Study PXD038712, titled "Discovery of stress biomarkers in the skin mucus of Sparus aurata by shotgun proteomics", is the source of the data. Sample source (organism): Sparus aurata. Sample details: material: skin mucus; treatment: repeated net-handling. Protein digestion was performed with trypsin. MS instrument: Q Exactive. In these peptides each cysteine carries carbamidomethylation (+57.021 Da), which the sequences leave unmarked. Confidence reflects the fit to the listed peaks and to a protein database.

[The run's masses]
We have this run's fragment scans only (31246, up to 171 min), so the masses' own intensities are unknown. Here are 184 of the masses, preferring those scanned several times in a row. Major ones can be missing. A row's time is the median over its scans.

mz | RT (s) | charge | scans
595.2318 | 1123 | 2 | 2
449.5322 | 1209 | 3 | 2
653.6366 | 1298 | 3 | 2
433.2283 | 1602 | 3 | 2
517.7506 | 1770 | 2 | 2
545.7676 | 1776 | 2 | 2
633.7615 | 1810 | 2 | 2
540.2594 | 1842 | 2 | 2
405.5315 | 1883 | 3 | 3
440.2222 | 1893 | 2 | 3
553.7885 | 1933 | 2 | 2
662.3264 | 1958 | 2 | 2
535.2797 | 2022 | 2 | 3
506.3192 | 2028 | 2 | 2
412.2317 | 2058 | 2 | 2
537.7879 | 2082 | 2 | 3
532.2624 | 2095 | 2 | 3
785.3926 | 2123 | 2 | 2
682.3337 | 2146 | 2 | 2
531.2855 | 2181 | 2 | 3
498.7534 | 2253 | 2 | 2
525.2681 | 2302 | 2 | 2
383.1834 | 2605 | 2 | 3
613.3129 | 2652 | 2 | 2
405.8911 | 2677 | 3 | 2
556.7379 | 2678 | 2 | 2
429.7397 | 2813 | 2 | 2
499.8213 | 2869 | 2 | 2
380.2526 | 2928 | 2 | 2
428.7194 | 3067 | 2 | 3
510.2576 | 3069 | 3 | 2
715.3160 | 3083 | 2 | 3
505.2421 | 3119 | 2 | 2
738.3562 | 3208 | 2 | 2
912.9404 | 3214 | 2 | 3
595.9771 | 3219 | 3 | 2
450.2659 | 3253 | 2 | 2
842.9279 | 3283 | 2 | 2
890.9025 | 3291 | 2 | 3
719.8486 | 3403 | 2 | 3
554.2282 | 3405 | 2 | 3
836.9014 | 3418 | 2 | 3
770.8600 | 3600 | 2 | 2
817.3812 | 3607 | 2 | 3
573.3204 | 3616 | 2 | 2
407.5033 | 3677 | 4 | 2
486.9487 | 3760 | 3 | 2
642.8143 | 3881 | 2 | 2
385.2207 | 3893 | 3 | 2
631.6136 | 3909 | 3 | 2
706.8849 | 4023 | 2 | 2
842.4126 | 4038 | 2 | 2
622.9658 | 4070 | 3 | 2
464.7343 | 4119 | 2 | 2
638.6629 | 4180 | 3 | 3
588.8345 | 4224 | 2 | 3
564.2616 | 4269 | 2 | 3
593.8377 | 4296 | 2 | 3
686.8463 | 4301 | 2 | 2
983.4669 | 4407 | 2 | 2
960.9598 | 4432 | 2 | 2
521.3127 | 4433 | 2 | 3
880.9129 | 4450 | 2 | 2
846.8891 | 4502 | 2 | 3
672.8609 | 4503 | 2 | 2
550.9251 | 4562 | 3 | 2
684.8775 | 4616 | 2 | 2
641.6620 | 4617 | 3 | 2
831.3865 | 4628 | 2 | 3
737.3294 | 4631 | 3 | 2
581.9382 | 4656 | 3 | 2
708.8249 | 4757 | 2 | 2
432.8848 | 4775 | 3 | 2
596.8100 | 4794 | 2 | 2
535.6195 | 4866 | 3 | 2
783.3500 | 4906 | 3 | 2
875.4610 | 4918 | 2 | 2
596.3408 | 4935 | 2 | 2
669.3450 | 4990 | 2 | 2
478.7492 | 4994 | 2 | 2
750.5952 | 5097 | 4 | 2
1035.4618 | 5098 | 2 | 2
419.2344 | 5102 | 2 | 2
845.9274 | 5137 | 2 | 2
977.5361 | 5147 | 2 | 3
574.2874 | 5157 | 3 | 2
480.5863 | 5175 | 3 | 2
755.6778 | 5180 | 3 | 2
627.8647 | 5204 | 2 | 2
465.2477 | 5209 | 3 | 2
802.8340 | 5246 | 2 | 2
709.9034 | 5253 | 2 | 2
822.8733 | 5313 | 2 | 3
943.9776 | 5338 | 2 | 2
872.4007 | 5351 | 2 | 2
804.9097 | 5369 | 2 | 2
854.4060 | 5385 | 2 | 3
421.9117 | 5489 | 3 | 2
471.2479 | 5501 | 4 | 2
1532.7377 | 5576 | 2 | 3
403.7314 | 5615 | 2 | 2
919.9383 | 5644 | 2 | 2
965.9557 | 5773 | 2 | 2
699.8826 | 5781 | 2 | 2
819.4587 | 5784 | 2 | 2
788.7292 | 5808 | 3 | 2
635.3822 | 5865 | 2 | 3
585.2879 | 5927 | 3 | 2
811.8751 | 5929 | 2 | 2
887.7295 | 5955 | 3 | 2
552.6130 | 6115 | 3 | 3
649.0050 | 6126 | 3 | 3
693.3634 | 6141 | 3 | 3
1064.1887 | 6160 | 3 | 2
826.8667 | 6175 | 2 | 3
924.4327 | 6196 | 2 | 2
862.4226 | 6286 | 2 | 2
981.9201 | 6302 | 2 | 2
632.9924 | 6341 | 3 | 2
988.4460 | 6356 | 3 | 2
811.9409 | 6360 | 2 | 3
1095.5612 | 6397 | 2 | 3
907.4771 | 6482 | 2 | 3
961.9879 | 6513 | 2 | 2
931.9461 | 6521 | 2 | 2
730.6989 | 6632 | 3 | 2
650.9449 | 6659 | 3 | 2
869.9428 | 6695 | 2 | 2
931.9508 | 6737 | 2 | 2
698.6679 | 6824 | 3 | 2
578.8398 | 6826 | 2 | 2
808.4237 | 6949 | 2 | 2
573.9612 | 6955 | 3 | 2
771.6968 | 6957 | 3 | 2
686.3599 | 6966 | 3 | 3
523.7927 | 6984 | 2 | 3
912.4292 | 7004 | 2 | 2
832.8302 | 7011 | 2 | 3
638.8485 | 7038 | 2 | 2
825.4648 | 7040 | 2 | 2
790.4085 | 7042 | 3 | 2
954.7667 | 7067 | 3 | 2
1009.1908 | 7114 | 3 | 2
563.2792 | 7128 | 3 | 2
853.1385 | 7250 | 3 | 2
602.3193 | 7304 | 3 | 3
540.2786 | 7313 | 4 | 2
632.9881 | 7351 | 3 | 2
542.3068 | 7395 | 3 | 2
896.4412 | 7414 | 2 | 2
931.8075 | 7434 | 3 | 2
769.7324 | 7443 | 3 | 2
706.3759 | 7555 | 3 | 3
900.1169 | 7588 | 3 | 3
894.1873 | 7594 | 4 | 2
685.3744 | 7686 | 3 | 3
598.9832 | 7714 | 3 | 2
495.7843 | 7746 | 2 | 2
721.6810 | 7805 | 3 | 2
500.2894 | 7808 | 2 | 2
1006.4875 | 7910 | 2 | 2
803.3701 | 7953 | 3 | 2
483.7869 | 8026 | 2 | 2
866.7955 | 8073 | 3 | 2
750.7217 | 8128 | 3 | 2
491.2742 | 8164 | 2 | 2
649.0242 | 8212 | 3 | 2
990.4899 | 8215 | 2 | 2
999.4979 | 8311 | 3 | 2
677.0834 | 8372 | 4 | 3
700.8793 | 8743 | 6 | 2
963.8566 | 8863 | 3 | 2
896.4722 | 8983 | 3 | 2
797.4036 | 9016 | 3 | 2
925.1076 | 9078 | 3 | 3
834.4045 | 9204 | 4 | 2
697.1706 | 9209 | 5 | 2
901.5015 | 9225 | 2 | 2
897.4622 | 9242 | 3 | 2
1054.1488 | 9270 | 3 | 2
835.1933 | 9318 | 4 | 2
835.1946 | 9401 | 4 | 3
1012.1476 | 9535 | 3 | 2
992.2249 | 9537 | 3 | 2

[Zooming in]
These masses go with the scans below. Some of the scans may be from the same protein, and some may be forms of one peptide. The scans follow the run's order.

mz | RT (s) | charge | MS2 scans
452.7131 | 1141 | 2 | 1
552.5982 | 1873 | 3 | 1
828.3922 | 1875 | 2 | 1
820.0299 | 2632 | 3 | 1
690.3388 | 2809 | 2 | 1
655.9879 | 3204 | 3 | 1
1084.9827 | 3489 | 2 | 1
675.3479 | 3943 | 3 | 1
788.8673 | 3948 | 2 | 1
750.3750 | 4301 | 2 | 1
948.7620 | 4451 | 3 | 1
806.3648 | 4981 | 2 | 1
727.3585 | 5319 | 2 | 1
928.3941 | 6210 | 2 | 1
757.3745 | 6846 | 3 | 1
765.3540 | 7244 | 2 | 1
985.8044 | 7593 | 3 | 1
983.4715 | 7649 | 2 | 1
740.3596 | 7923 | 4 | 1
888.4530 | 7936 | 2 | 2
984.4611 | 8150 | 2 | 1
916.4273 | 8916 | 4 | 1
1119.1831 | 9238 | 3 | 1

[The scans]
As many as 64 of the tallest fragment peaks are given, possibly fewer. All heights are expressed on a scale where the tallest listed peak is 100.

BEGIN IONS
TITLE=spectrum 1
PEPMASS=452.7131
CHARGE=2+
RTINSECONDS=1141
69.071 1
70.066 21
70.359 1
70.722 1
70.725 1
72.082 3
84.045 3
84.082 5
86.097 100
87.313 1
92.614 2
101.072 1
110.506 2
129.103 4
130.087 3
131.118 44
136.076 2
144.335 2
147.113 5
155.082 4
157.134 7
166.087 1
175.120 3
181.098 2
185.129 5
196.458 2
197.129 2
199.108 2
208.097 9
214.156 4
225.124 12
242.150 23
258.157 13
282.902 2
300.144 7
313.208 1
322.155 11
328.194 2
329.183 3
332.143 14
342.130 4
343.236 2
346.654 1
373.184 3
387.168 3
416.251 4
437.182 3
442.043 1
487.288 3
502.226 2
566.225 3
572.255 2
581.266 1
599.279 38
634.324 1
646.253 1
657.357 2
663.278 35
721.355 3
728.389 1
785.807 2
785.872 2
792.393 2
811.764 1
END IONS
Top hit: LQPEDM(ox)R
Chance of being right: 0.99
Other possibilities: none found
Annotated peaks:
* 70.066 = imm. P
* 84.045 = imm. E-H2O
* 86.097 = imm. L/I
* 101.072 = imm. Q
* 175.120 = y_1
* 214.156 = a_2
* 225.124 = b_2-NH3
* 242.150 = b_2
* 258.157 = y_2-CH4SO
* 300.144 = y_5-CH4SO++
* 322.155 = y_2
* 332.143 = y_5++
* 342.130 = PED internal
* 373.184 = y_3-CH4SO
* 387.168 = y_6-H2O++
* 437.182 = y_3
* 502.226 = y_4-CH4SO
* 566.225 = y_4
* 599.279 = y_5-CH4SO
* 646.253 = y_5-NH3
* 663.278 = y_5

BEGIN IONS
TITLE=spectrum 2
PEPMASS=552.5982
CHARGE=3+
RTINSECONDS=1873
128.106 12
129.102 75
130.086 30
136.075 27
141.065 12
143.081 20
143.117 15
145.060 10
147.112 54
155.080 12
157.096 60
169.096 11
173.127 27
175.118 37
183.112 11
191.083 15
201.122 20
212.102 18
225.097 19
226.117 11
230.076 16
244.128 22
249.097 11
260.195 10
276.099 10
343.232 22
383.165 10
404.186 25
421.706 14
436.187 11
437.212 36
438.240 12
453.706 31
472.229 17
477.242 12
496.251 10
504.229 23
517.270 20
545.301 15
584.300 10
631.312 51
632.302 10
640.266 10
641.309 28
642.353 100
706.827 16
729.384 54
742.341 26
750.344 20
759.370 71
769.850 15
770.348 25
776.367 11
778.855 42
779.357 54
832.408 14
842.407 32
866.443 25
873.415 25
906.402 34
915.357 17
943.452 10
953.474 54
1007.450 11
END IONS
Top hit: VGSMDNVSHSPGGGNIK
Chance of being right: 0.99
Other possibilities: none found
Annotated peaks:
* 129.102 = a_2
* 130.086 = y_1-NH3
* 145.060 = GS internal
* 147.112 = y_1
* 155.080 = PG internal
* 157.096 = b_2
* 212.102 = PGG internal
* 225.097 = SH internal
* 226.117 = b_3-H2O
* 230.076 = DN internal
* 244.128 = b_3
* 260.195 = y_2
* 276.099 = GSM internal
* 383.165 = PGGGN internal
* 477.242 = y_10++
* 496.251 = PGGGNI internal
* 545.301 = y_6
* 632.302 = y_13-H2O++
* 641.309 = y_13++
* 642.353 = y_7
* 706.827 = y_14++
* 729.384 = y_8
* 750.344 = y_15++
* 769.850 = y_16-H2O++
* 770.348 = y_16-NH3++
* 778.855 = y_16++
* 779.357 = y_16++ 13C
* 866.443 = y_9
* 953.474 = y_10

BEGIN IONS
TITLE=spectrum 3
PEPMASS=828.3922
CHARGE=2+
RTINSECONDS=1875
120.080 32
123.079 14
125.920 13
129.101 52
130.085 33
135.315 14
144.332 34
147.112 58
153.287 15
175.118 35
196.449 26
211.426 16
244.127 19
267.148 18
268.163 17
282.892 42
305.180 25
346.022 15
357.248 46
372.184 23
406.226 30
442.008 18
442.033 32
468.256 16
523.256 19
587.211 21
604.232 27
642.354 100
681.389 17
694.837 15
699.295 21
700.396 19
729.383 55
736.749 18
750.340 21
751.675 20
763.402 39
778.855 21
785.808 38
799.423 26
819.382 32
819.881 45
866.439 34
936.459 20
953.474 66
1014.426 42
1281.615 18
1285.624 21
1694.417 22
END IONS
Same neutral mass as scan 2, at another charge and at about the same time. Recurring here: scan 2's b_3, y_1, y_7, y_8, y_9, y_10, y_15++ and y_16++.
Top hit: VGSMDNVSHSPGGGNIK
Chance of being right: 0.99
Other possibilities: none found
Annotated peaks:
* 129.101 = a_2
* 130.085 = y_1-NH3
* 147.112 = y_1
* 244.127 = b_3
* 587.211 = b_6-NH3
* 604.232 = b_6
* 642.354 = y_7
* 729.383 = y_8
* 750.340 = y_15++
* 778.855 = y_16++
* 819.382 = precursor-H2O++
* 819.881 = precursor-NH3++
* 866.439 = y_9
* 953.474 = y_10
* 1014.426 = b_10
* 1281.615 = y_13

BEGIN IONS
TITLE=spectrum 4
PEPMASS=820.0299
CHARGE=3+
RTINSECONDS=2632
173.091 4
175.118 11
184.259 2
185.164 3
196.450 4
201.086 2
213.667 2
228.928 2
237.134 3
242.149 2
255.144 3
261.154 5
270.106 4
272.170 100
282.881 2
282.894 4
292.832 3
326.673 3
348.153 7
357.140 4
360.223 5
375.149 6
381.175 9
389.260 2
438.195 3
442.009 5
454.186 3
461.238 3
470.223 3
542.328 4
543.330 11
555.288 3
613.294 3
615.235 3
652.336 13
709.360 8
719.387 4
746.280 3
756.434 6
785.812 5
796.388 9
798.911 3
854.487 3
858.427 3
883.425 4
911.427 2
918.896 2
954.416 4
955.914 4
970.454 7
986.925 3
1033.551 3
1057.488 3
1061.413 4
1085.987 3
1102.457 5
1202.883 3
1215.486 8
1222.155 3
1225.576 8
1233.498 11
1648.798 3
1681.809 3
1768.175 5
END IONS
Top hit: ATDSLSDSTHSMPASSSSGPPADPR
Chance of being right: 0.99
Other possibilities: none found
Annotated peaks:
* 173.091 = b_2
* 175.118 = y_1
* 255.144 = y_2-NH3
* 270.106 = b_3-H2O
* 272.170 = y_2
* 326.673 = y_6++
* 357.140 = b_4-H2O
* 375.149 = b_4
* 381.175 = PPAD internal
* 470.223 = b_5-H2O
* 555.288 = y_5
* 613.294 = y_13++
* 652.336 = y_6
* 709.360 = y_7
* 796.388 = y_8
* 883.425 = y_9
* 970.454 = y_10
* 1057.488 = y_11
* 1085.987 = y_22++
* 1102.457 = b_11
* 1215.486 = b_12-H2O
* 1225.576 = y_13
* 1233.498 = b_12

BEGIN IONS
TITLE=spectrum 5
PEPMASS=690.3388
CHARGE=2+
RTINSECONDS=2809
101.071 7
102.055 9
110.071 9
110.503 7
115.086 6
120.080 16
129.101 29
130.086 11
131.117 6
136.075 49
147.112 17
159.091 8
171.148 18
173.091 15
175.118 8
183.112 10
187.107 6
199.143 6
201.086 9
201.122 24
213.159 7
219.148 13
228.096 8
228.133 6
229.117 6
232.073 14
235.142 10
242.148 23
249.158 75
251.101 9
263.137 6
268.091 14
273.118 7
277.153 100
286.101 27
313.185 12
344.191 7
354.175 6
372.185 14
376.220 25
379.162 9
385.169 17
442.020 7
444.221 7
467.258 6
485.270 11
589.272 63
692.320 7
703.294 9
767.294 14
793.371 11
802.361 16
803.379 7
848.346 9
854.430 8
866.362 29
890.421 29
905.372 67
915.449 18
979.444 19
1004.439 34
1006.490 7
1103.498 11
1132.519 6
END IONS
Top hit: LYVVGGSDPCGQK
Chance of being right: 0.90
Other possibilities: none found
Annotated peaks:
* 101.071 = imm. Q
* 129.101 = y_1-H2O
* 130.086 = y_1-NH3
* 136.075 = imm. Y
* 147.112 = y_1
* 171.148 = VV-CO internal
* 199.143 = VV internal
* 235.142 = YV-CO internal
* 249.158 = a_2
* 263.137 = YV internal
* 277.153 = b_2
* 313.185 = VVGG internal
* 376.220 = b_3
* 589.272 = y_5
* 848.346 = y_8
* 905.372 = y_9
* 1004.439 = y_10
* 1103.498 = y_11

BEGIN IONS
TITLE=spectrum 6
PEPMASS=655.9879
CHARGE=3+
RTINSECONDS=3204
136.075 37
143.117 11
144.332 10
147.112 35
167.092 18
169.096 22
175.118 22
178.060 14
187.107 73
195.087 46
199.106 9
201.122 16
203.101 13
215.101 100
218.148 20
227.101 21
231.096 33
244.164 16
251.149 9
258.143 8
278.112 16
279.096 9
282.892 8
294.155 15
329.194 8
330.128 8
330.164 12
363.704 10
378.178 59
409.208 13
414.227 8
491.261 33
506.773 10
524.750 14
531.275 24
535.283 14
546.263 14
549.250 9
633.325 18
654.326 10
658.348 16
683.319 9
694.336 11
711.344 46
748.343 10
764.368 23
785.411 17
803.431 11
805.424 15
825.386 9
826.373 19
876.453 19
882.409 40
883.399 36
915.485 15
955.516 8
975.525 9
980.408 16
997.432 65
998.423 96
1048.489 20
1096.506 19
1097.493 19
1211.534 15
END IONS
Top hit: GHVLLHCTPEQYPESAK
Chance of being right: 0.99
Other possibilities: none found
Annotated peaks:
* 136.075 = imm. Y
* 147.112 = y_1
* 167.092 = a_2
* 195.087 = b_2
* 201.122 = y_2-NH3
* 218.148 = y_2
* 294.155 = b_3
* 329.194 = b_6++
* 409.208 = b_7++
* 524.750 = y_9++
* 531.275 = y_5
* 694.336 = y_6
* 1048.489 = y_9

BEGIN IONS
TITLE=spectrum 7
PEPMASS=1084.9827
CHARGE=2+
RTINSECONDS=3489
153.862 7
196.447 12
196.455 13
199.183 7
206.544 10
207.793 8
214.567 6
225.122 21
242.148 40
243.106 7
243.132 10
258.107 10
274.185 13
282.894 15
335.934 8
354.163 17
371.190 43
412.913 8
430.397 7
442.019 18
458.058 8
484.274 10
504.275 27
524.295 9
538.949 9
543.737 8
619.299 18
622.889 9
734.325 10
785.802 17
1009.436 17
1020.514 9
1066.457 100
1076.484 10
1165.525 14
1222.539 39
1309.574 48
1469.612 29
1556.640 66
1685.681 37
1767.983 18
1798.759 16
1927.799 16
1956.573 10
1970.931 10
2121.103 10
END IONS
Top hit: LQELESCSGVGSTSDDTEVR
Chance of being right: 0.99
Other possibilities: none found
Annotated peaks:
* 225.122 = b_2-NH3
* 242.148 = b_2
* 243.132 = EL internal
* 258.107 = QE internal
* 274.185 = y_2
* 354.163 = b_3-NH3
* 371.190 = b_3
* 484.274 = b_4
* 504.275 = y_4
* 619.299 = y_5
* 734.325 = y_6
* 1009.436 = y_9
* 1066.457 = y_10
* 1165.525 = y_11
* 1222.539 = y_12
* 1309.574 = y_13
* 1469.612 = y_14
* 1556.640 = y_15
* 1685.681 = y_16
* 1798.759 = y_17
* 1927.799 = y_18

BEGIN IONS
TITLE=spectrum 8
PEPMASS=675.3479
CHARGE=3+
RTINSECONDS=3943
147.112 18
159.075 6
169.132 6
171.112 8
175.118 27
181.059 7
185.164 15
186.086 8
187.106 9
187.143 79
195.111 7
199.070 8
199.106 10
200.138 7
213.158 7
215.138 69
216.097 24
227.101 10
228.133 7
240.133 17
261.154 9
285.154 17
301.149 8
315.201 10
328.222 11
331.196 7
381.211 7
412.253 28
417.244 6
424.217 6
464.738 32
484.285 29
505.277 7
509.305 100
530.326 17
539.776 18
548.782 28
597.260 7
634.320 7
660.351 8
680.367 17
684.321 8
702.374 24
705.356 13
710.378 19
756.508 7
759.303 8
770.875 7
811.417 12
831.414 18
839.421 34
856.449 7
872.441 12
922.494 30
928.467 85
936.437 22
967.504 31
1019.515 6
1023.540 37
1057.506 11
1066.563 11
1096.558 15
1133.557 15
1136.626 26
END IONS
Top hit: VLRDPEEKEPEGDILER
Chance of being right: 0.99
Other possibilities: none found
Annotated peaks:
* 175.118 = y_1
* 185.164 = a_2
* 213.158 = b_2
* 417.244 = y_3
* 464.738 = y_8++
* 484.285 = b_4
* 530.326 = y_4
* 539.776 = b_9-H2O++
* 548.782 = b_9++
* 702.374 = y_6
* 710.378 = b_6
* 770.875 = y_13++
* 831.414 = y_7
* 839.421 = b_7
* 928.467 = y_8
* 1057.506 = y_9
* 1096.558 = b_9
Likely co-fragmented peptide: TLLTGENIPPPAK (2+), giving y_1 147.112, b_2 215.138, y_3 315.201, b_3 328.222, y_4 412.253, y_5 509.305, y_9 922.494, y_10 1023.540, y_11 1136.626

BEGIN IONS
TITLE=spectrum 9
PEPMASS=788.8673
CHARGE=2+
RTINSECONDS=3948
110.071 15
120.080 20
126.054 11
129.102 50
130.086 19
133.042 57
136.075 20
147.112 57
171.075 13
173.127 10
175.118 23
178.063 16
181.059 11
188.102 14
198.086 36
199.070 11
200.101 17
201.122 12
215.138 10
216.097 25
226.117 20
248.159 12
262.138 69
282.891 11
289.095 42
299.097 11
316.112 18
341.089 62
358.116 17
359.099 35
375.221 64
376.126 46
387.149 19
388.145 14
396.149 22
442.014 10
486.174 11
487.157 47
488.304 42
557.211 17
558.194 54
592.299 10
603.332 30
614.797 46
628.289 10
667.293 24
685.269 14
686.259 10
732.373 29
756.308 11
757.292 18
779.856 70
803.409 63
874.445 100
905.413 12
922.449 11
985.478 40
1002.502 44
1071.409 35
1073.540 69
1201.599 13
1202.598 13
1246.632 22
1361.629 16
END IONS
Top hit: QSCQAQAAEDILDK
Chance of being right: 0.99
Other possibilities: none found
Annotated peaks:
* 129.102 = y_1-H2O
* 130.086 = y_1-NH3
* 133.042 = imm. C(cam)
* 147.112 = y_1
* 188.102 = a_2
* 198.086 = b_2-H2O
* 199.070 = b_2-NH3
* 200.101 = QA internal
* 216.097 = b_2
* 262.138 = y_2
* 289.095 = CQ internal
* 316.112 = AED internal
* 358.116 = b_3-H2O
* 359.099 = b_3-NH3
* 375.221 = y_3
* 376.126 = b_3
* 387.149 = AAED internal
* 486.174 = b_4-H2O
* 487.157 = b_4-NH3
* 488.304 = y_4
* 557.211 = b_5-H2O
* 558.194 = b_5-NH3
* 592.299 = y_11-H2O++
* 603.332 = y_5
* 685.269 = b_6-H2O
* 686.259 = b_6-NH3
* 732.373 = y_6
* 756.308 = b_7-H2O
* 757.292 = b_7-NH3
* 779.856 = precursor-H2O++
* 803.409 = y_7
* 874.445 = y_8
* 985.478 = y_9-NH3
* 1002.502 = y_9
* 1071.409 = b_10-H2O
* 1073.540 = y_10
* 1201.599 = y_11
* 1202.598 = y_11 13C
* 1361.629 = y_12

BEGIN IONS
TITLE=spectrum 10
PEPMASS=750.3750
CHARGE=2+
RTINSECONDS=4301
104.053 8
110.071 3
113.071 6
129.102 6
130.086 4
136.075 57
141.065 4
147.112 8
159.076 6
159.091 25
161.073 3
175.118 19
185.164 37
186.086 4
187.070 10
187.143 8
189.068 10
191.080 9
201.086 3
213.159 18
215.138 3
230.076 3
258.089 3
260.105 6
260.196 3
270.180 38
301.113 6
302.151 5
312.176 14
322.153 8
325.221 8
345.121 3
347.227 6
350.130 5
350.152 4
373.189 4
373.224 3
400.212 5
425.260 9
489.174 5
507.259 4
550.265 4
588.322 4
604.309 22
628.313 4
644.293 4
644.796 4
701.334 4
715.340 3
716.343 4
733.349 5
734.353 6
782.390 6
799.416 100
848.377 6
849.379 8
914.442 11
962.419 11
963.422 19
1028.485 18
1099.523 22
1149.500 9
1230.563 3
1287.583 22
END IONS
Top hit: VLGMANDPNYLHR
Chance of being right: 0.99
Other possibilities: none found
Annotated peaks:
* 104.053 = imm. M
* 110.071 = imm. H
* 136.075 = imm. Y
* 161.073 = GM-CO internal
* 175.118 = y_1
* 185.164 = a_2
* 186.086 = AN internal
* 189.068 = GM internal
* 213.159 = b_2
* 230.076 = ND internal
* 260.105 = GMA internal
* 270.180 = b_3
* 301.113 = AND internal
* 302.151 = LGM internal
* 312.176 = y_2
* 373.189 = LGMA internal
* 400.212 = y_6++
* 425.260 = y_3
* 550.265 = y_9++
* 588.322 = y_4
* 644.293 = y_11++
* 644.796 = y_11++ 13C
* 782.390 = y_6-NH3
* 799.416 = y_6
* 914.442 = y_7
* 1028.485 = y_8
* 1099.523 = y_9
* 1230.563 = y_10
* 1287.583 = y_11
Likely co-fragmented peptide: GEYWNDEPCSLK (2+), giving y_1 147.112, b_2 187.070, y_2 260.196, y_3 347.227, b_3 350.130, y_4 507.259, y_5 604.309, y_6 733.349, y_7 848.377, y_8 962.419

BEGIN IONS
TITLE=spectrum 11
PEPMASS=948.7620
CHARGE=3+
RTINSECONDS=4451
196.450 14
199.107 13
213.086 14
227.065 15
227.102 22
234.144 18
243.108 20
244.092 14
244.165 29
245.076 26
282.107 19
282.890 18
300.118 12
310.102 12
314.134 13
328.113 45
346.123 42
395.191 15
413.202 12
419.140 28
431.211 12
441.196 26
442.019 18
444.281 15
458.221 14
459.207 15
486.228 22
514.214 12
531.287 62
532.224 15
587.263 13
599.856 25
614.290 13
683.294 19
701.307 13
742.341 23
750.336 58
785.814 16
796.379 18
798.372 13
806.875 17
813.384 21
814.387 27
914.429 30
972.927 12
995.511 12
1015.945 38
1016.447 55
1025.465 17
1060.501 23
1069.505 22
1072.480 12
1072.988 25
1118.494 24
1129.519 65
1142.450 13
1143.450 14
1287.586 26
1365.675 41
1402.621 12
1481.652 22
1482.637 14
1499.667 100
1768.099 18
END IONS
Top hit: EDTLQNISTDDLPDSASQTAQQHDSK
Chance of being right: 0.99
Other possibilities: none found
Annotated peaks:
* 213.086 = PD internal
* 227.065 = b_2-H2O
* 234.144 = y_2
* 243.108 = QN internal
* 245.076 = b_2
* 282.107 = PDS-H2O internal
* 300.118 = PDS internal
* 328.113 = b_3-H2O
* 346.123 = b_3
* 413.202 = LPDS internal
* 419.140 = STDD internal
* 431.211 = a_4
* 441.196 = b_4-H2O
* 458.221 = DTLQ internal
* 459.207 = b_4
* 486.228 = y_4
* 587.263 = b_5
* 614.290 = y_5
* 683.294 = b_6-H2O
* 701.307 = b_6
* 742.341 = y_6
* 750.336 = y_14++
* 796.379 = b_7-H2O
* 798.372 = y_15-NH3++
* 806.875 = y_15++
* 813.384 = y_7
* 814.387 = b_7
* 914.429 = y_8
* 1015.945 = y_19++
* 1016.447 = y_19++ 13C
* 1025.465 = y_9-NH3
* 1072.480 = y_20++
* 1072.988 = y_20++ 13C
* 1129.519 = y_10
* 1287.586 = y_12
* 1402.621 = y_13
* 1481.652 = y_14-H2O
* 1482.637 = y_14-NH3
* 1499.667 = y_14

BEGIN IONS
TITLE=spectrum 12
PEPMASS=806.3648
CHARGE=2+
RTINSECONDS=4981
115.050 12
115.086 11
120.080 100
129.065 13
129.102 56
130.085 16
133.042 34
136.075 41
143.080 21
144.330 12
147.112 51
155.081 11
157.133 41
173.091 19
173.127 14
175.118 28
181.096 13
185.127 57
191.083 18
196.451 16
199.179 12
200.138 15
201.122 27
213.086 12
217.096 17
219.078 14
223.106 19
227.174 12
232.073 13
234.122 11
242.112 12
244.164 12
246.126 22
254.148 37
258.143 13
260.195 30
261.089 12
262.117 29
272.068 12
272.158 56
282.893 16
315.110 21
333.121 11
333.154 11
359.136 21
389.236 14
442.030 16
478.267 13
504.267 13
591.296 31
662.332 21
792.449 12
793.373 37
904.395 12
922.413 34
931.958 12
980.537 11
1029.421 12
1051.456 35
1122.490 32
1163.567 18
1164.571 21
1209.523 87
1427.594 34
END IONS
Top hit: IASMSAEEMASDELK
Chance of being right: 0.99
Other possibilities: none found
Annotated peaks:
* 129.102 = y_1-H2O
* 130.085 = y_1-NH3
* 147.112 = y_1
* 157.133 = a_2
* 185.127 = b_2
* 191.083 = SM-CO internal
* 219.078 = SM internal
* 244.164 = a_3
* 254.148 = b_3-H2O
* 260.195 = y_2
* 261.089 = EM internal
* 272.158 = b_3
* 389.236 = y_3
* 504.267 = y_4
* 591.296 = y_5
* 662.332 = y_6
* 793.373 = y_7
* 904.395 = y_8-H2O
* 922.413 = y_8
* 1051.456 = y_9
* 1122.490 = y_10
* 1209.523 = y_11
* 1427.594 = y_13

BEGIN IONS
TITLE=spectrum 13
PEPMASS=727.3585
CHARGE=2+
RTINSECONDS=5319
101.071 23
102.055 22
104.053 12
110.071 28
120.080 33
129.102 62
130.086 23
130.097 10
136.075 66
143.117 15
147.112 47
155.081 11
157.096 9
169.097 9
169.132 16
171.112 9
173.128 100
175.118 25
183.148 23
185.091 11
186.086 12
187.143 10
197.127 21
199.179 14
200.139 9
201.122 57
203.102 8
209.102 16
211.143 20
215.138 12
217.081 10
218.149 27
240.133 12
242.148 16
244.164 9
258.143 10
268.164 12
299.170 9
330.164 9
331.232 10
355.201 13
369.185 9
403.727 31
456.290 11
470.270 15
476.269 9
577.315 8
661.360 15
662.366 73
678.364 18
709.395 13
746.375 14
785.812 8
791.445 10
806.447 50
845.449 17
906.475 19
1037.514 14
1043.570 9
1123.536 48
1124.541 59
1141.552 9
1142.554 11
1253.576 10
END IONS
Top hit: SLESMDLTTSIEK
Chance of being right: 0.99
Other possibilities: none found
Annotated peaks:
* 102.055 = imm. E
* 104.053 = imm. M
* 129.102 = y_1-H2O
* 130.086 = y_1-NH3
* 147.112 = y_1
* 173.128 = a_2
* 201.122 = b_2
* 258.143 = y_2-H2O
* 330.164 = b_3
* 476.269 = y_4
* 577.315 = y_5
* 678.364 = y_6
* 791.445 = y_7
* 906.475 = y_8
* 1037.514 = y_9
* 1124.541 = y_10
* 1253.576 = y_11

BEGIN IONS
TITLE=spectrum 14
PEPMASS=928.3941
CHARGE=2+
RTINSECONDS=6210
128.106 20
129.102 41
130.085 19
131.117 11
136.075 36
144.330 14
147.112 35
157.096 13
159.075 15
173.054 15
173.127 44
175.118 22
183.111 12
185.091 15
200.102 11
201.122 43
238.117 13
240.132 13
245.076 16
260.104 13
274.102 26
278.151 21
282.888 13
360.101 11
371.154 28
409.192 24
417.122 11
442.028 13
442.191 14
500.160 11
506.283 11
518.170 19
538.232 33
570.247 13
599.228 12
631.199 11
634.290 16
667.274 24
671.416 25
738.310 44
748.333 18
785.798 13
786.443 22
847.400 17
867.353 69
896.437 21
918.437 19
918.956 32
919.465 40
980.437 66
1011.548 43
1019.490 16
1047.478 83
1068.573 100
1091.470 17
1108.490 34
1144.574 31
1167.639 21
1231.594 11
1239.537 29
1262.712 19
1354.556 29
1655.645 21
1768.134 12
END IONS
Top hit: VTGDEDMQLEAEEMMK
Chance of being right: 0.99
Other possibilities: none found
Annotated peaks:
* 129.102 = y_1-H2O
* 130.085 = y_1-NH3
* 147.112 = y_1
* 173.127 = a_2
* 183.111 = b_2-H2O
* 201.122 = b_2
* 240.132 = b_3-H2O
* 274.102 = TGD internal
* 278.151 = y_2
* 360.101 = DED internal
* 409.192 = y_3
* 417.122 = GDED internal
* 538.232 = y_4
* 599.228 = b_6-H2O
* 667.274 = y_5
* 738.310 = y_6
* 867.353 = y_7
* 980.437 = y_8
* 1091.470 = y_9-NH3
* 1108.490 = y_9
* 1239.537 = y_10
* 1354.556 = y_11
* 1655.645 = y_14

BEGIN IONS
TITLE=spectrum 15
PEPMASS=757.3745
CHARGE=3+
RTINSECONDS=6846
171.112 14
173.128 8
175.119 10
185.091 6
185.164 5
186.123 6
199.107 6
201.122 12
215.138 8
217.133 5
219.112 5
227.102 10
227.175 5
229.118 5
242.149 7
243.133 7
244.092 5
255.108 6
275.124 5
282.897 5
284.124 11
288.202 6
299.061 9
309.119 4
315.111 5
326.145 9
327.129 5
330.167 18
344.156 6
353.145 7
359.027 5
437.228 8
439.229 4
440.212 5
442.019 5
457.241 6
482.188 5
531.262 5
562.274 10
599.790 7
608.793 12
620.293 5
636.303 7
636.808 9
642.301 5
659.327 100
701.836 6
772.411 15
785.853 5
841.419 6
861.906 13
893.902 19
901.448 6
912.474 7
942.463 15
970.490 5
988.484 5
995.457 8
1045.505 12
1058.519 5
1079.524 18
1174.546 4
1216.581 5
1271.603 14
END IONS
Top hit: NGTAILENVSPEGSELPGCLGR
Chance of being right: 0.99
Other possibilities: none found
Annotated peaks:
* 171.112 = LG internal
* 175.119 = y_1
* 185.091 = SP internal
* 199.107 = PE-CO internal
* 215.138 = LE-CO internal
* 227.102 = PE internal
* 227.175 = IL internal
* 243.133 = LE internal
* 244.092 = EN internal
* 255.108 = b_3-H2O
* 284.124 = PEG internal
* 315.111 = PGC internal
* 326.145 = b_4-H2O
* 327.129 = b_4-NH3
* 330.167 = y_6++
* 344.156 = b_4
* 439.229 = b_5-H2O
* 440.212 = b_5-NH3
* 457.241 = b_5
* 562.274 = y_5
* 636.303 = y_12++
* 636.808 = y_12++ 13C
* 642.301 = y_6-NH3
* 659.327 = y_6
* 772.411 = y_7
* 901.448 = y_8
* 912.474 = b_9
* 988.484 = y_9
* 1045.505 = y_10
* 1079.524 = b_11-NH3
* 1174.546 = y_11
* 1271.603 = y_12

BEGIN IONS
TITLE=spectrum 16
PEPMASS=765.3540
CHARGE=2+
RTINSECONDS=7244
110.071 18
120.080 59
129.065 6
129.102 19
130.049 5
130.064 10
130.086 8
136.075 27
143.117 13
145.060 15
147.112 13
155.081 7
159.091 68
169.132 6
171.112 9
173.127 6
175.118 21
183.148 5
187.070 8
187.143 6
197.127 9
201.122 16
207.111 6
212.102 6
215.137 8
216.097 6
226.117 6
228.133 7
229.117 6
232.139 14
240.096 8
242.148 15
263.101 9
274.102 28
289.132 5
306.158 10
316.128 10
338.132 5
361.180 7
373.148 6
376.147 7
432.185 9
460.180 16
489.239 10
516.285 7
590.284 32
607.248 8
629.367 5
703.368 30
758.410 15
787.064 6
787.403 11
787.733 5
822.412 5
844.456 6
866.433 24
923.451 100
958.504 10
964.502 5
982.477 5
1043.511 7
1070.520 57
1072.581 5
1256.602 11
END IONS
Top hit: SGEWFGYLTQEGR
Chance of being right: 0.99
Other possibilities: none found
Annotated peaks:
* 120.080 = imm. F
* 136.075 = imm. Y
* 145.060 = b_2
* 159.091 = imm. W
* 175.118 = y_1
* 187.070 = GE internal
* 187.143 = LT-CO internal
* 197.127 = LT-H2O internal
* 215.137 = LT internal
* 232.139 = y_2
* 274.102 = b_3
* 316.128 = EW internal
* 361.180 = y_3
* 373.148 = GEW internal
* 432.185 = a_4
* 460.180 = b_4
* 489.239 = y_4
* 590.284 = y_5
* 607.248 = b_5
* 703.368 = y_6
* 866.433 = y_7
* 923.451 = y_8
* 1070.520 = y_9
* 1256.602 = y_10
Likely co-fragmented peptide: FDIQANSTTLQLNSQLNNIR (3+), giving b_2 263.101, y_4 516.285, y_5 629.367, y_7 844.456, y_8 958.504

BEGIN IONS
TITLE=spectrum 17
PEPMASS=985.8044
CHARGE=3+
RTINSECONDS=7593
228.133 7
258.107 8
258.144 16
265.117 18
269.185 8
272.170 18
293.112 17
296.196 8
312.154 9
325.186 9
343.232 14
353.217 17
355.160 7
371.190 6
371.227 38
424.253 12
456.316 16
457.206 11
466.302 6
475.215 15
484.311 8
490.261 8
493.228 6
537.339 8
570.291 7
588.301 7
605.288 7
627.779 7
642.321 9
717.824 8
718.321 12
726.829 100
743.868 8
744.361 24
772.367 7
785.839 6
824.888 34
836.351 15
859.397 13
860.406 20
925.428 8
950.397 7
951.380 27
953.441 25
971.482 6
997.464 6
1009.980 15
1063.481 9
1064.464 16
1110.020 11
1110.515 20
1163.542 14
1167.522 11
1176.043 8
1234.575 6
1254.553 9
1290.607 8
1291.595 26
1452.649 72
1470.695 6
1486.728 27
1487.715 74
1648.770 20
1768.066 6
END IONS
Top hit: EYLSLMAELGEAPVPTSGGGHSSNQGGGPR
Chance of being right: 0.90
Other possibilities: none found
Annotated peaks:
* 258.107 = GEA internal
* 265.117 = a_2
* 272.170 = y_2
* 293.112 = b_2
* 355.160 = GEAP internal
* 371.190 = AELG internal
* 475.215 = b_4-H2O
* 493.228 = b_4
* 588.301 = b_5-H2O
* 627.779 = y_14++
* 717.824 = y_16-H2O++
* 718.321 = y_16-NH3++
* 726.829 = y_16++
* 772.367 = y_8
* 824.888 = y_18++
* 859.397 = y_9
* 860.406 = y_19++
* 953.441 = y_21++
* 1009.980 = y_22++
* 1110.020 = y_24++
* 1110.515 = y_24++ 13C
* 1167.522 = y_13
* 1254.553 = y_14
* 1452.649 = y_16
* 1648.770 = y_18

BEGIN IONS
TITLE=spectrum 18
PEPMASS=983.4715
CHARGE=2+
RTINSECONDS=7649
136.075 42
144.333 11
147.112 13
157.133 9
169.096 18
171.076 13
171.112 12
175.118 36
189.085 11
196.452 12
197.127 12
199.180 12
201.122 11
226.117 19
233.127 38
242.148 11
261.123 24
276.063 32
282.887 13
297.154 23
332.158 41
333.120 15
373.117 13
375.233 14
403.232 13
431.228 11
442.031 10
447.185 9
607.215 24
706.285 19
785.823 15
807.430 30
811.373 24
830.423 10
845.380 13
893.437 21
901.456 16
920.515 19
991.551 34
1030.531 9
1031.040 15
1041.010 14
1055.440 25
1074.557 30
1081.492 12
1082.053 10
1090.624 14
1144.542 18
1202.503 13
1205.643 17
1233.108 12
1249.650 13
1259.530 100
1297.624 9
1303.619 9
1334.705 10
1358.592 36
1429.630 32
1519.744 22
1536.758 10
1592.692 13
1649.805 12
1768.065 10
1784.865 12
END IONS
Top hit: VGCNSNEDVAIFAVDSLR
Chance of being right: 0.99
Other possibilities: none found
Annotated peaks:
* 175.118 = y_1
* 375.233 = y_3
* 807.430 = y_7
* 920.515 = y_8
* 991.551 = y_9
* 1090.624 = y_10
* 1205.643 = y_11
* 1649.805 = y_15
Likely co-fragmented peptide: CDPYAVGFEDCESFLR (2+), giving b_2 276.063, b_3 373.117, b_5 607.215, b_6 706.285, y_6 811.373, y_8 1055.440, y_9 1202.503, y_10 1259.530, y_11 1358.592, y_12 1429.630, y_13 1592.692

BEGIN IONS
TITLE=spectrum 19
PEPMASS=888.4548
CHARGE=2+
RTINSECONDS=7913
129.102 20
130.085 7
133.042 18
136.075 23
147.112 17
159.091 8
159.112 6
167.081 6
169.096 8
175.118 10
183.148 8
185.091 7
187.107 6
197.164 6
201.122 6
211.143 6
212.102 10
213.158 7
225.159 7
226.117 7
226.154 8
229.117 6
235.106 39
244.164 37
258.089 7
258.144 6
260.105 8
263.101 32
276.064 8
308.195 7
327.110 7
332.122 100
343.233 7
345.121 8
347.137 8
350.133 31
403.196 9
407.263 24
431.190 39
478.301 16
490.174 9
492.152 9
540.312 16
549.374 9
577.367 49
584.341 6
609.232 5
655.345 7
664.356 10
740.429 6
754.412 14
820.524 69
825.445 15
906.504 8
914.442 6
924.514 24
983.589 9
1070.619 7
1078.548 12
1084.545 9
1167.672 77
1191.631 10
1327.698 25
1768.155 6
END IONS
Top hit: DFSVCPSYPPLVAVPK
Chance of being right: 0.99
Other possibilities: none found
Annotated peaks:
* 129.102 = y_1-H2O
* 130.085 = y_1-NH3
* 133.042 = imm. C(cam)
* 136.075 = imm. Y
* 147.112 = y_1
* 159.112 = SV-CO internal
* 167.081 = PS-H2O internal
* 169.096 = SV-H2O internal
* 183.148 = PL-CO internal
* 185.091 = PS internal
* 187.107 = SV internal
* 211.143 = PL internal
* 213.158 = LV internal
* 226.154 = y_2-H2O
* 235.106 = a_2
* 244.164 = y_2
* 258.089 = CP internal
* 260.105 = VC internal
* 263.101 = b_2
* 308.195 = PPL internal
* 327.110 = CPS-H2O internal
* 332.122 = b_3-H2O
* 343.233 = y_3
* 345.121 = CPS internal
* 347.137 = SVC internal
* 350.133 = b_3
* 407.263 = PPLV internal
* 431.190 = b_4-H2O
* 478.301 = PPLVA internal
* 577.367 = PPLVAV internal
* 584.341 = y_11++
* 609.232 = b_5
* 655.345 = y_12-H2O++
* 664.356 = y_12++
* 820.524 = y_8
* 983.589 = y_9
* 1070.619 = y_10
* 1167.672 = y_11
* 1327.698 = y_12

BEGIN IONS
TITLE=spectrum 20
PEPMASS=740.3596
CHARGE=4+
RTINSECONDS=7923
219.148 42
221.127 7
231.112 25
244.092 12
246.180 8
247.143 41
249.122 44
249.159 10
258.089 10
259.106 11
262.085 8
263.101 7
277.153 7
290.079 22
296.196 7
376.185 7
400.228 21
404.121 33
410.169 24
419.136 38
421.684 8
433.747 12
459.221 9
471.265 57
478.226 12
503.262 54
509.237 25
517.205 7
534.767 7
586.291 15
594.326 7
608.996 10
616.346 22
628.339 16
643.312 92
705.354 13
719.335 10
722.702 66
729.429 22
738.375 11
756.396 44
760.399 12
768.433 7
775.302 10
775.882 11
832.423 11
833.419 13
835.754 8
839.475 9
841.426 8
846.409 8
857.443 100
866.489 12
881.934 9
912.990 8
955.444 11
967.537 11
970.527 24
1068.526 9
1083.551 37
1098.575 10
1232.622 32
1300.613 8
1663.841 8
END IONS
Top hit: EFCENLPEDSREQIIMTHILPCVK
Chance of being right: 0.99
Other possibilities: none found
Annotated peaks:
* 246.180 = y_2
* 249.122 = a_2
* 259.106 = b_2-H2O
* 404.121 = CEN internal
* 419.136 = b_3-H2O
* 433.747 = y_7++
* 503.262 = y_4
* 517.205 = CENL internal
* 608.996 = y_15+++
* 616.346 = y_5
* 722.702 = y_18+++
* 729.429 = y_6
* 760.399 = y_19+++
* 775.302 = b_6-H2O
* 841.426 = y_21+++
* 866.489 = y_7
* 912.990 = y_15++
* 967.537 = y_8
* 1083.551 = y_18++
* 1098.575 = y_9
Likely co-fragmented peptide: VFFDITIGDAPAGR (2+), giving b_2 247.143, y_4 400.228, y_5 471.265, b_4 509.237, y_6 586.291, y_7 643.312, y_8 756.396, y_9 857.443, y_10 970.527, y_12 1232.622

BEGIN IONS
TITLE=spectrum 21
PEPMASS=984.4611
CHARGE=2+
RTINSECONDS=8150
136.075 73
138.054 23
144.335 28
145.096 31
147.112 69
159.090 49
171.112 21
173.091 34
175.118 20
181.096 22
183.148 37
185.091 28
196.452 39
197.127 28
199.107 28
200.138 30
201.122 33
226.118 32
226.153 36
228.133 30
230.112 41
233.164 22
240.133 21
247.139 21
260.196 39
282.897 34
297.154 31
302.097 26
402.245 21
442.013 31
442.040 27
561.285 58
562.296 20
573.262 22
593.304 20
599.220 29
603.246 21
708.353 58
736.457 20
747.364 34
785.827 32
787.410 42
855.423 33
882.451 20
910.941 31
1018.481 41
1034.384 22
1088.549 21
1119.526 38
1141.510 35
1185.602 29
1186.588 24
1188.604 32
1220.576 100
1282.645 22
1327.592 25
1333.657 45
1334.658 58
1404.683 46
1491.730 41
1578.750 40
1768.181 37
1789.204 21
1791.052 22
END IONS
Top hit: TAGCSSALTTYFFGEDLK
Chance of being right: 0.99
Other possibilities: none found
Annotated peaks:
* 136.075 = imm. Y
* 145.096 = a_2
* 147.112 = y_1
* 173.091 = b_2
* 230.112 = b_3
* 260.196 = y_2
* 302.097 = GED internal
* 561.285 = y_5
* 708.353 = y_6
* 855.423 = y_7
* 1018.481 = y_8
* 1119.526 = y_9
* 1220.576 = y_10
* 1333.657 = y_11
* 1334.658 = y_11 13C
* 1404.683 = y_12
* 1491.730 = y_13
* 1578.750 = y_14

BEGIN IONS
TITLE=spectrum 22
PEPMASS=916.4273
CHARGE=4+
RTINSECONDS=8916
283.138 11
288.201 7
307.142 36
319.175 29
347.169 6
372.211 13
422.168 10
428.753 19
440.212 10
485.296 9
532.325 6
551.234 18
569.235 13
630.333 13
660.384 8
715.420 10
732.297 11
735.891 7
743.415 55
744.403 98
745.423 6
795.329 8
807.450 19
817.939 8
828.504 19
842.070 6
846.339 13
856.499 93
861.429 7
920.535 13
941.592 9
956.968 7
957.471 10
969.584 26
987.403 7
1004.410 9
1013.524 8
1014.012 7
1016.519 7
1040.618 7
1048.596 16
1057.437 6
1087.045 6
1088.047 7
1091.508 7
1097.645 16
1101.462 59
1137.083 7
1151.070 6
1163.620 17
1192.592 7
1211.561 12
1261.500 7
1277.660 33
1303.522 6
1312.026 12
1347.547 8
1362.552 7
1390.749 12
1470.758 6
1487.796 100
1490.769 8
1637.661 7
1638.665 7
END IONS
Top hit: RPYGVGLLIAGYDDMGPHIFQTCPSANYFDCK
Chance of being right: 0.99
Other possibilities: none found
Annotated peaks:
* 307.142 = y_2
* 372.211 = b_7++
* 422.168 = y_3
* 428.753 = b_8++
* 485.296 = b_9++
* 551.234 = y_9++
* 569.235 = y_4
* 630.333 = b_6
* 715.420 = a_7
* 732.297 = y_5
* 743.415 = b_7
* 828.504 = a_8
* 846.339 = y_6
* 856.499 = b_8
* 941.592 = a_9
* 956.968 = b_18++
* 957.471 = b_18++ 13C
* 969.584 = b_9
* 1004.410 = y_8
* 1040.618 = b_10
* 1087.045 = b_20++
* 1097.645 = b_11
* 1101.462 = y_9
* 1151.070 = b_21++
* 1192.592 = b_22-H2O++
* 1261.500 = y_10
* 1303.522 = y_22-NH3++
* 1312.026 = y_22++
* 1347.547 = y_23++
* 1490.769 = b_14
* 1637.661 = y_13
* 1638.665 = y_13 13C

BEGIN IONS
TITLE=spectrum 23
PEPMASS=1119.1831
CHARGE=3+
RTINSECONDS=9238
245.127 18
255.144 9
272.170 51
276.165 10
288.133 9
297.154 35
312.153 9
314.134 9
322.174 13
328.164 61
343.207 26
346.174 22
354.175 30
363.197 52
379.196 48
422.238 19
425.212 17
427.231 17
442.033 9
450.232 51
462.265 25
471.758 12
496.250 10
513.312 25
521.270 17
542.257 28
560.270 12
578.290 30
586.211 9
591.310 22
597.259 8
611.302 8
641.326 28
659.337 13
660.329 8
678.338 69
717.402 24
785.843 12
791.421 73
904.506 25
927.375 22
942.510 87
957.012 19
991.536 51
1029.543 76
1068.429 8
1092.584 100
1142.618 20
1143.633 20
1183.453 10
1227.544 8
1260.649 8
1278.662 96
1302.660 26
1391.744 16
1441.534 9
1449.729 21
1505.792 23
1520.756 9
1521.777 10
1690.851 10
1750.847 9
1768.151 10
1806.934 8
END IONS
Top hit: (pyro)-QLPGAAGAGDNNNEDEEGQNLWTSILSEVSTR
Chance of being right: 0.99
Other possibilities: none found
Annotated peaks:
* 276.165 = y_2
* 288.133 = WT internal
* 297.154 = PGAA internal
* 322.174 = b_3
* 346.174 = y_3-NH3
* 354.175 = PGAAG internal
* 363.197 = y_3
* 379.196 = b_4
* 422.238 = a_5
* 425.212 = PGAAGA internal
* 450.232 = b_5
* 462.265 = y_4
* 521.270 = b_6
* 578.290 = b_7
* 591.310 = y_5
* 660.329 = y_6-H2O
* 678.338 = y_6
* 791.421 = y_7
* 904.506 = y_8
* 991.536 = y_9
* 1092.584 = y_10
* 1260.649 = y_11-H2O
* 1278.662 = y_11
* 1391.744 = y_12
* 1505.792 = y_13
Likely co-fragmented peptide: DVPFTVPDTITTWETEAFCLSPQGFGLAPR (3+), giving y_2 272.170, b_3 312.153, y_3 343.207, y_5 513.312, b_5 560.270, b_6 659.337, y_7 717.402, y_9 942.510, y_10 1029.543, y_11 1142.618, y_12 1302.660, y_13 1449.729, y_14 1520.756, y_16 1750.847

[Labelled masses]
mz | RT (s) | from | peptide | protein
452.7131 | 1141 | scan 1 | LQPEDM(ox)R | DYNC1LI2
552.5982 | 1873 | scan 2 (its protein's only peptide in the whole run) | VGSMDNVSHSPGGGNIK | Microtubule-associated protein (A0A671YIS6) (rests on one peptide)
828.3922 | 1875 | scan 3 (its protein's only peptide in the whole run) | VGSMDNVSHSPGGGNIK | Microtubule-associated protein (A0A671YIS6) (rests on one peptide)
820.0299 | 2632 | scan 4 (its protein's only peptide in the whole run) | ATDSLSDSTHSMPASSSSGPPADPR | ZC3H4 (rests on one peptide)
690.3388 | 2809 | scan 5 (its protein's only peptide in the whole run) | LYVVGGSDPCGQK | IVNS1ABP (rests on one peptide)
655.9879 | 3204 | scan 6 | GHVLLHCTPEQYPESAK | DDAH1
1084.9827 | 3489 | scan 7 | LQELESCSGVGSTSDDTEVR | GAPVD1
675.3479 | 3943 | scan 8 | VLRDPEEKEPEGDILER | CPOX
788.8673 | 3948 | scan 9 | QSCQAQAAEDILDK | GAPVD1
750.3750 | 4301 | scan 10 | VLGMANDPNYLHR | PPP2R1B
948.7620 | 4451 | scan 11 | EDTLQNISTDDLPDSASQTAQQHDSK | GAPVD1
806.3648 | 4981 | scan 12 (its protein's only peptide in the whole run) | IASMSAEEMASDELK | tcea3 (rests on one peptide)
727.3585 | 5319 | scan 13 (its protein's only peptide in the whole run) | SLESMDLTTSIEK | SKIC2 (rests on one peptide)
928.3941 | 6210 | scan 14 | VTGDEDMQLEAEEMMK | RENBP
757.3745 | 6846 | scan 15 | NGTAILENVSPEGSELPGCLGR | RENBP
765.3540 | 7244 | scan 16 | SGEWFGYLTQEGR | RENBP
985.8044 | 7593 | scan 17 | EYLSLMAELGEAPVPTSGGGHSSNQGGGPR | SF1
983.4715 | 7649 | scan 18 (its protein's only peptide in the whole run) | VGCNSNEDVAIFAVDSLR | ARFGEF1 (rests on one peptide)
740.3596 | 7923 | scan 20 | EFCENLPEDSREQIIMTHILPCVK | PPP2R1B
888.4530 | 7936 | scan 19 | DFSVCPSYPPLVAVPK | MTMR9
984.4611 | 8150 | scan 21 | TAGCSSALTTYFFGEDLK | MICU1
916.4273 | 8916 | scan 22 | RPYGVGLLIAGYDDMGPHIFQTCPSANYFDCK | PSMA1
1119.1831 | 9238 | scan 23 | (pyro)-QLPGAAGAGDNNNEDEEGQNLWTSILSEVSTR | DYNC1LI2

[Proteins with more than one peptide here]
- Scans 1 and 23: 2 peptides of Dynein light intermediate chain (DYNC1LI2, A0A671TMC1). These scans cover residues 8-39 and 158-164 of its 494 residues.
- Scans 7, 9 and 11: 3 peptides of GTPase-activating protein and VPS9 domain-containing protein 1 (GAPVD1, A0A671UMW0). These scans cover residues 758-777, 1045-1058 and 1095-1120 of its 1485 residues.
- Scans 10 and 20: 2 peptides of Protein phosphatase 2, regulatory subunit A, beta b (PPP2R1B, A0A671WJ40). These scans cover residues 308-331 and 486-498 of its 589 residues.
- Scans 14, 15 and 16: 3 peptides of N-acylglucosamine 2-epimerase (RENBP, A0A671Y073). These scans cover residues 160-175, 245-266 and 379-391 of its 467 residues.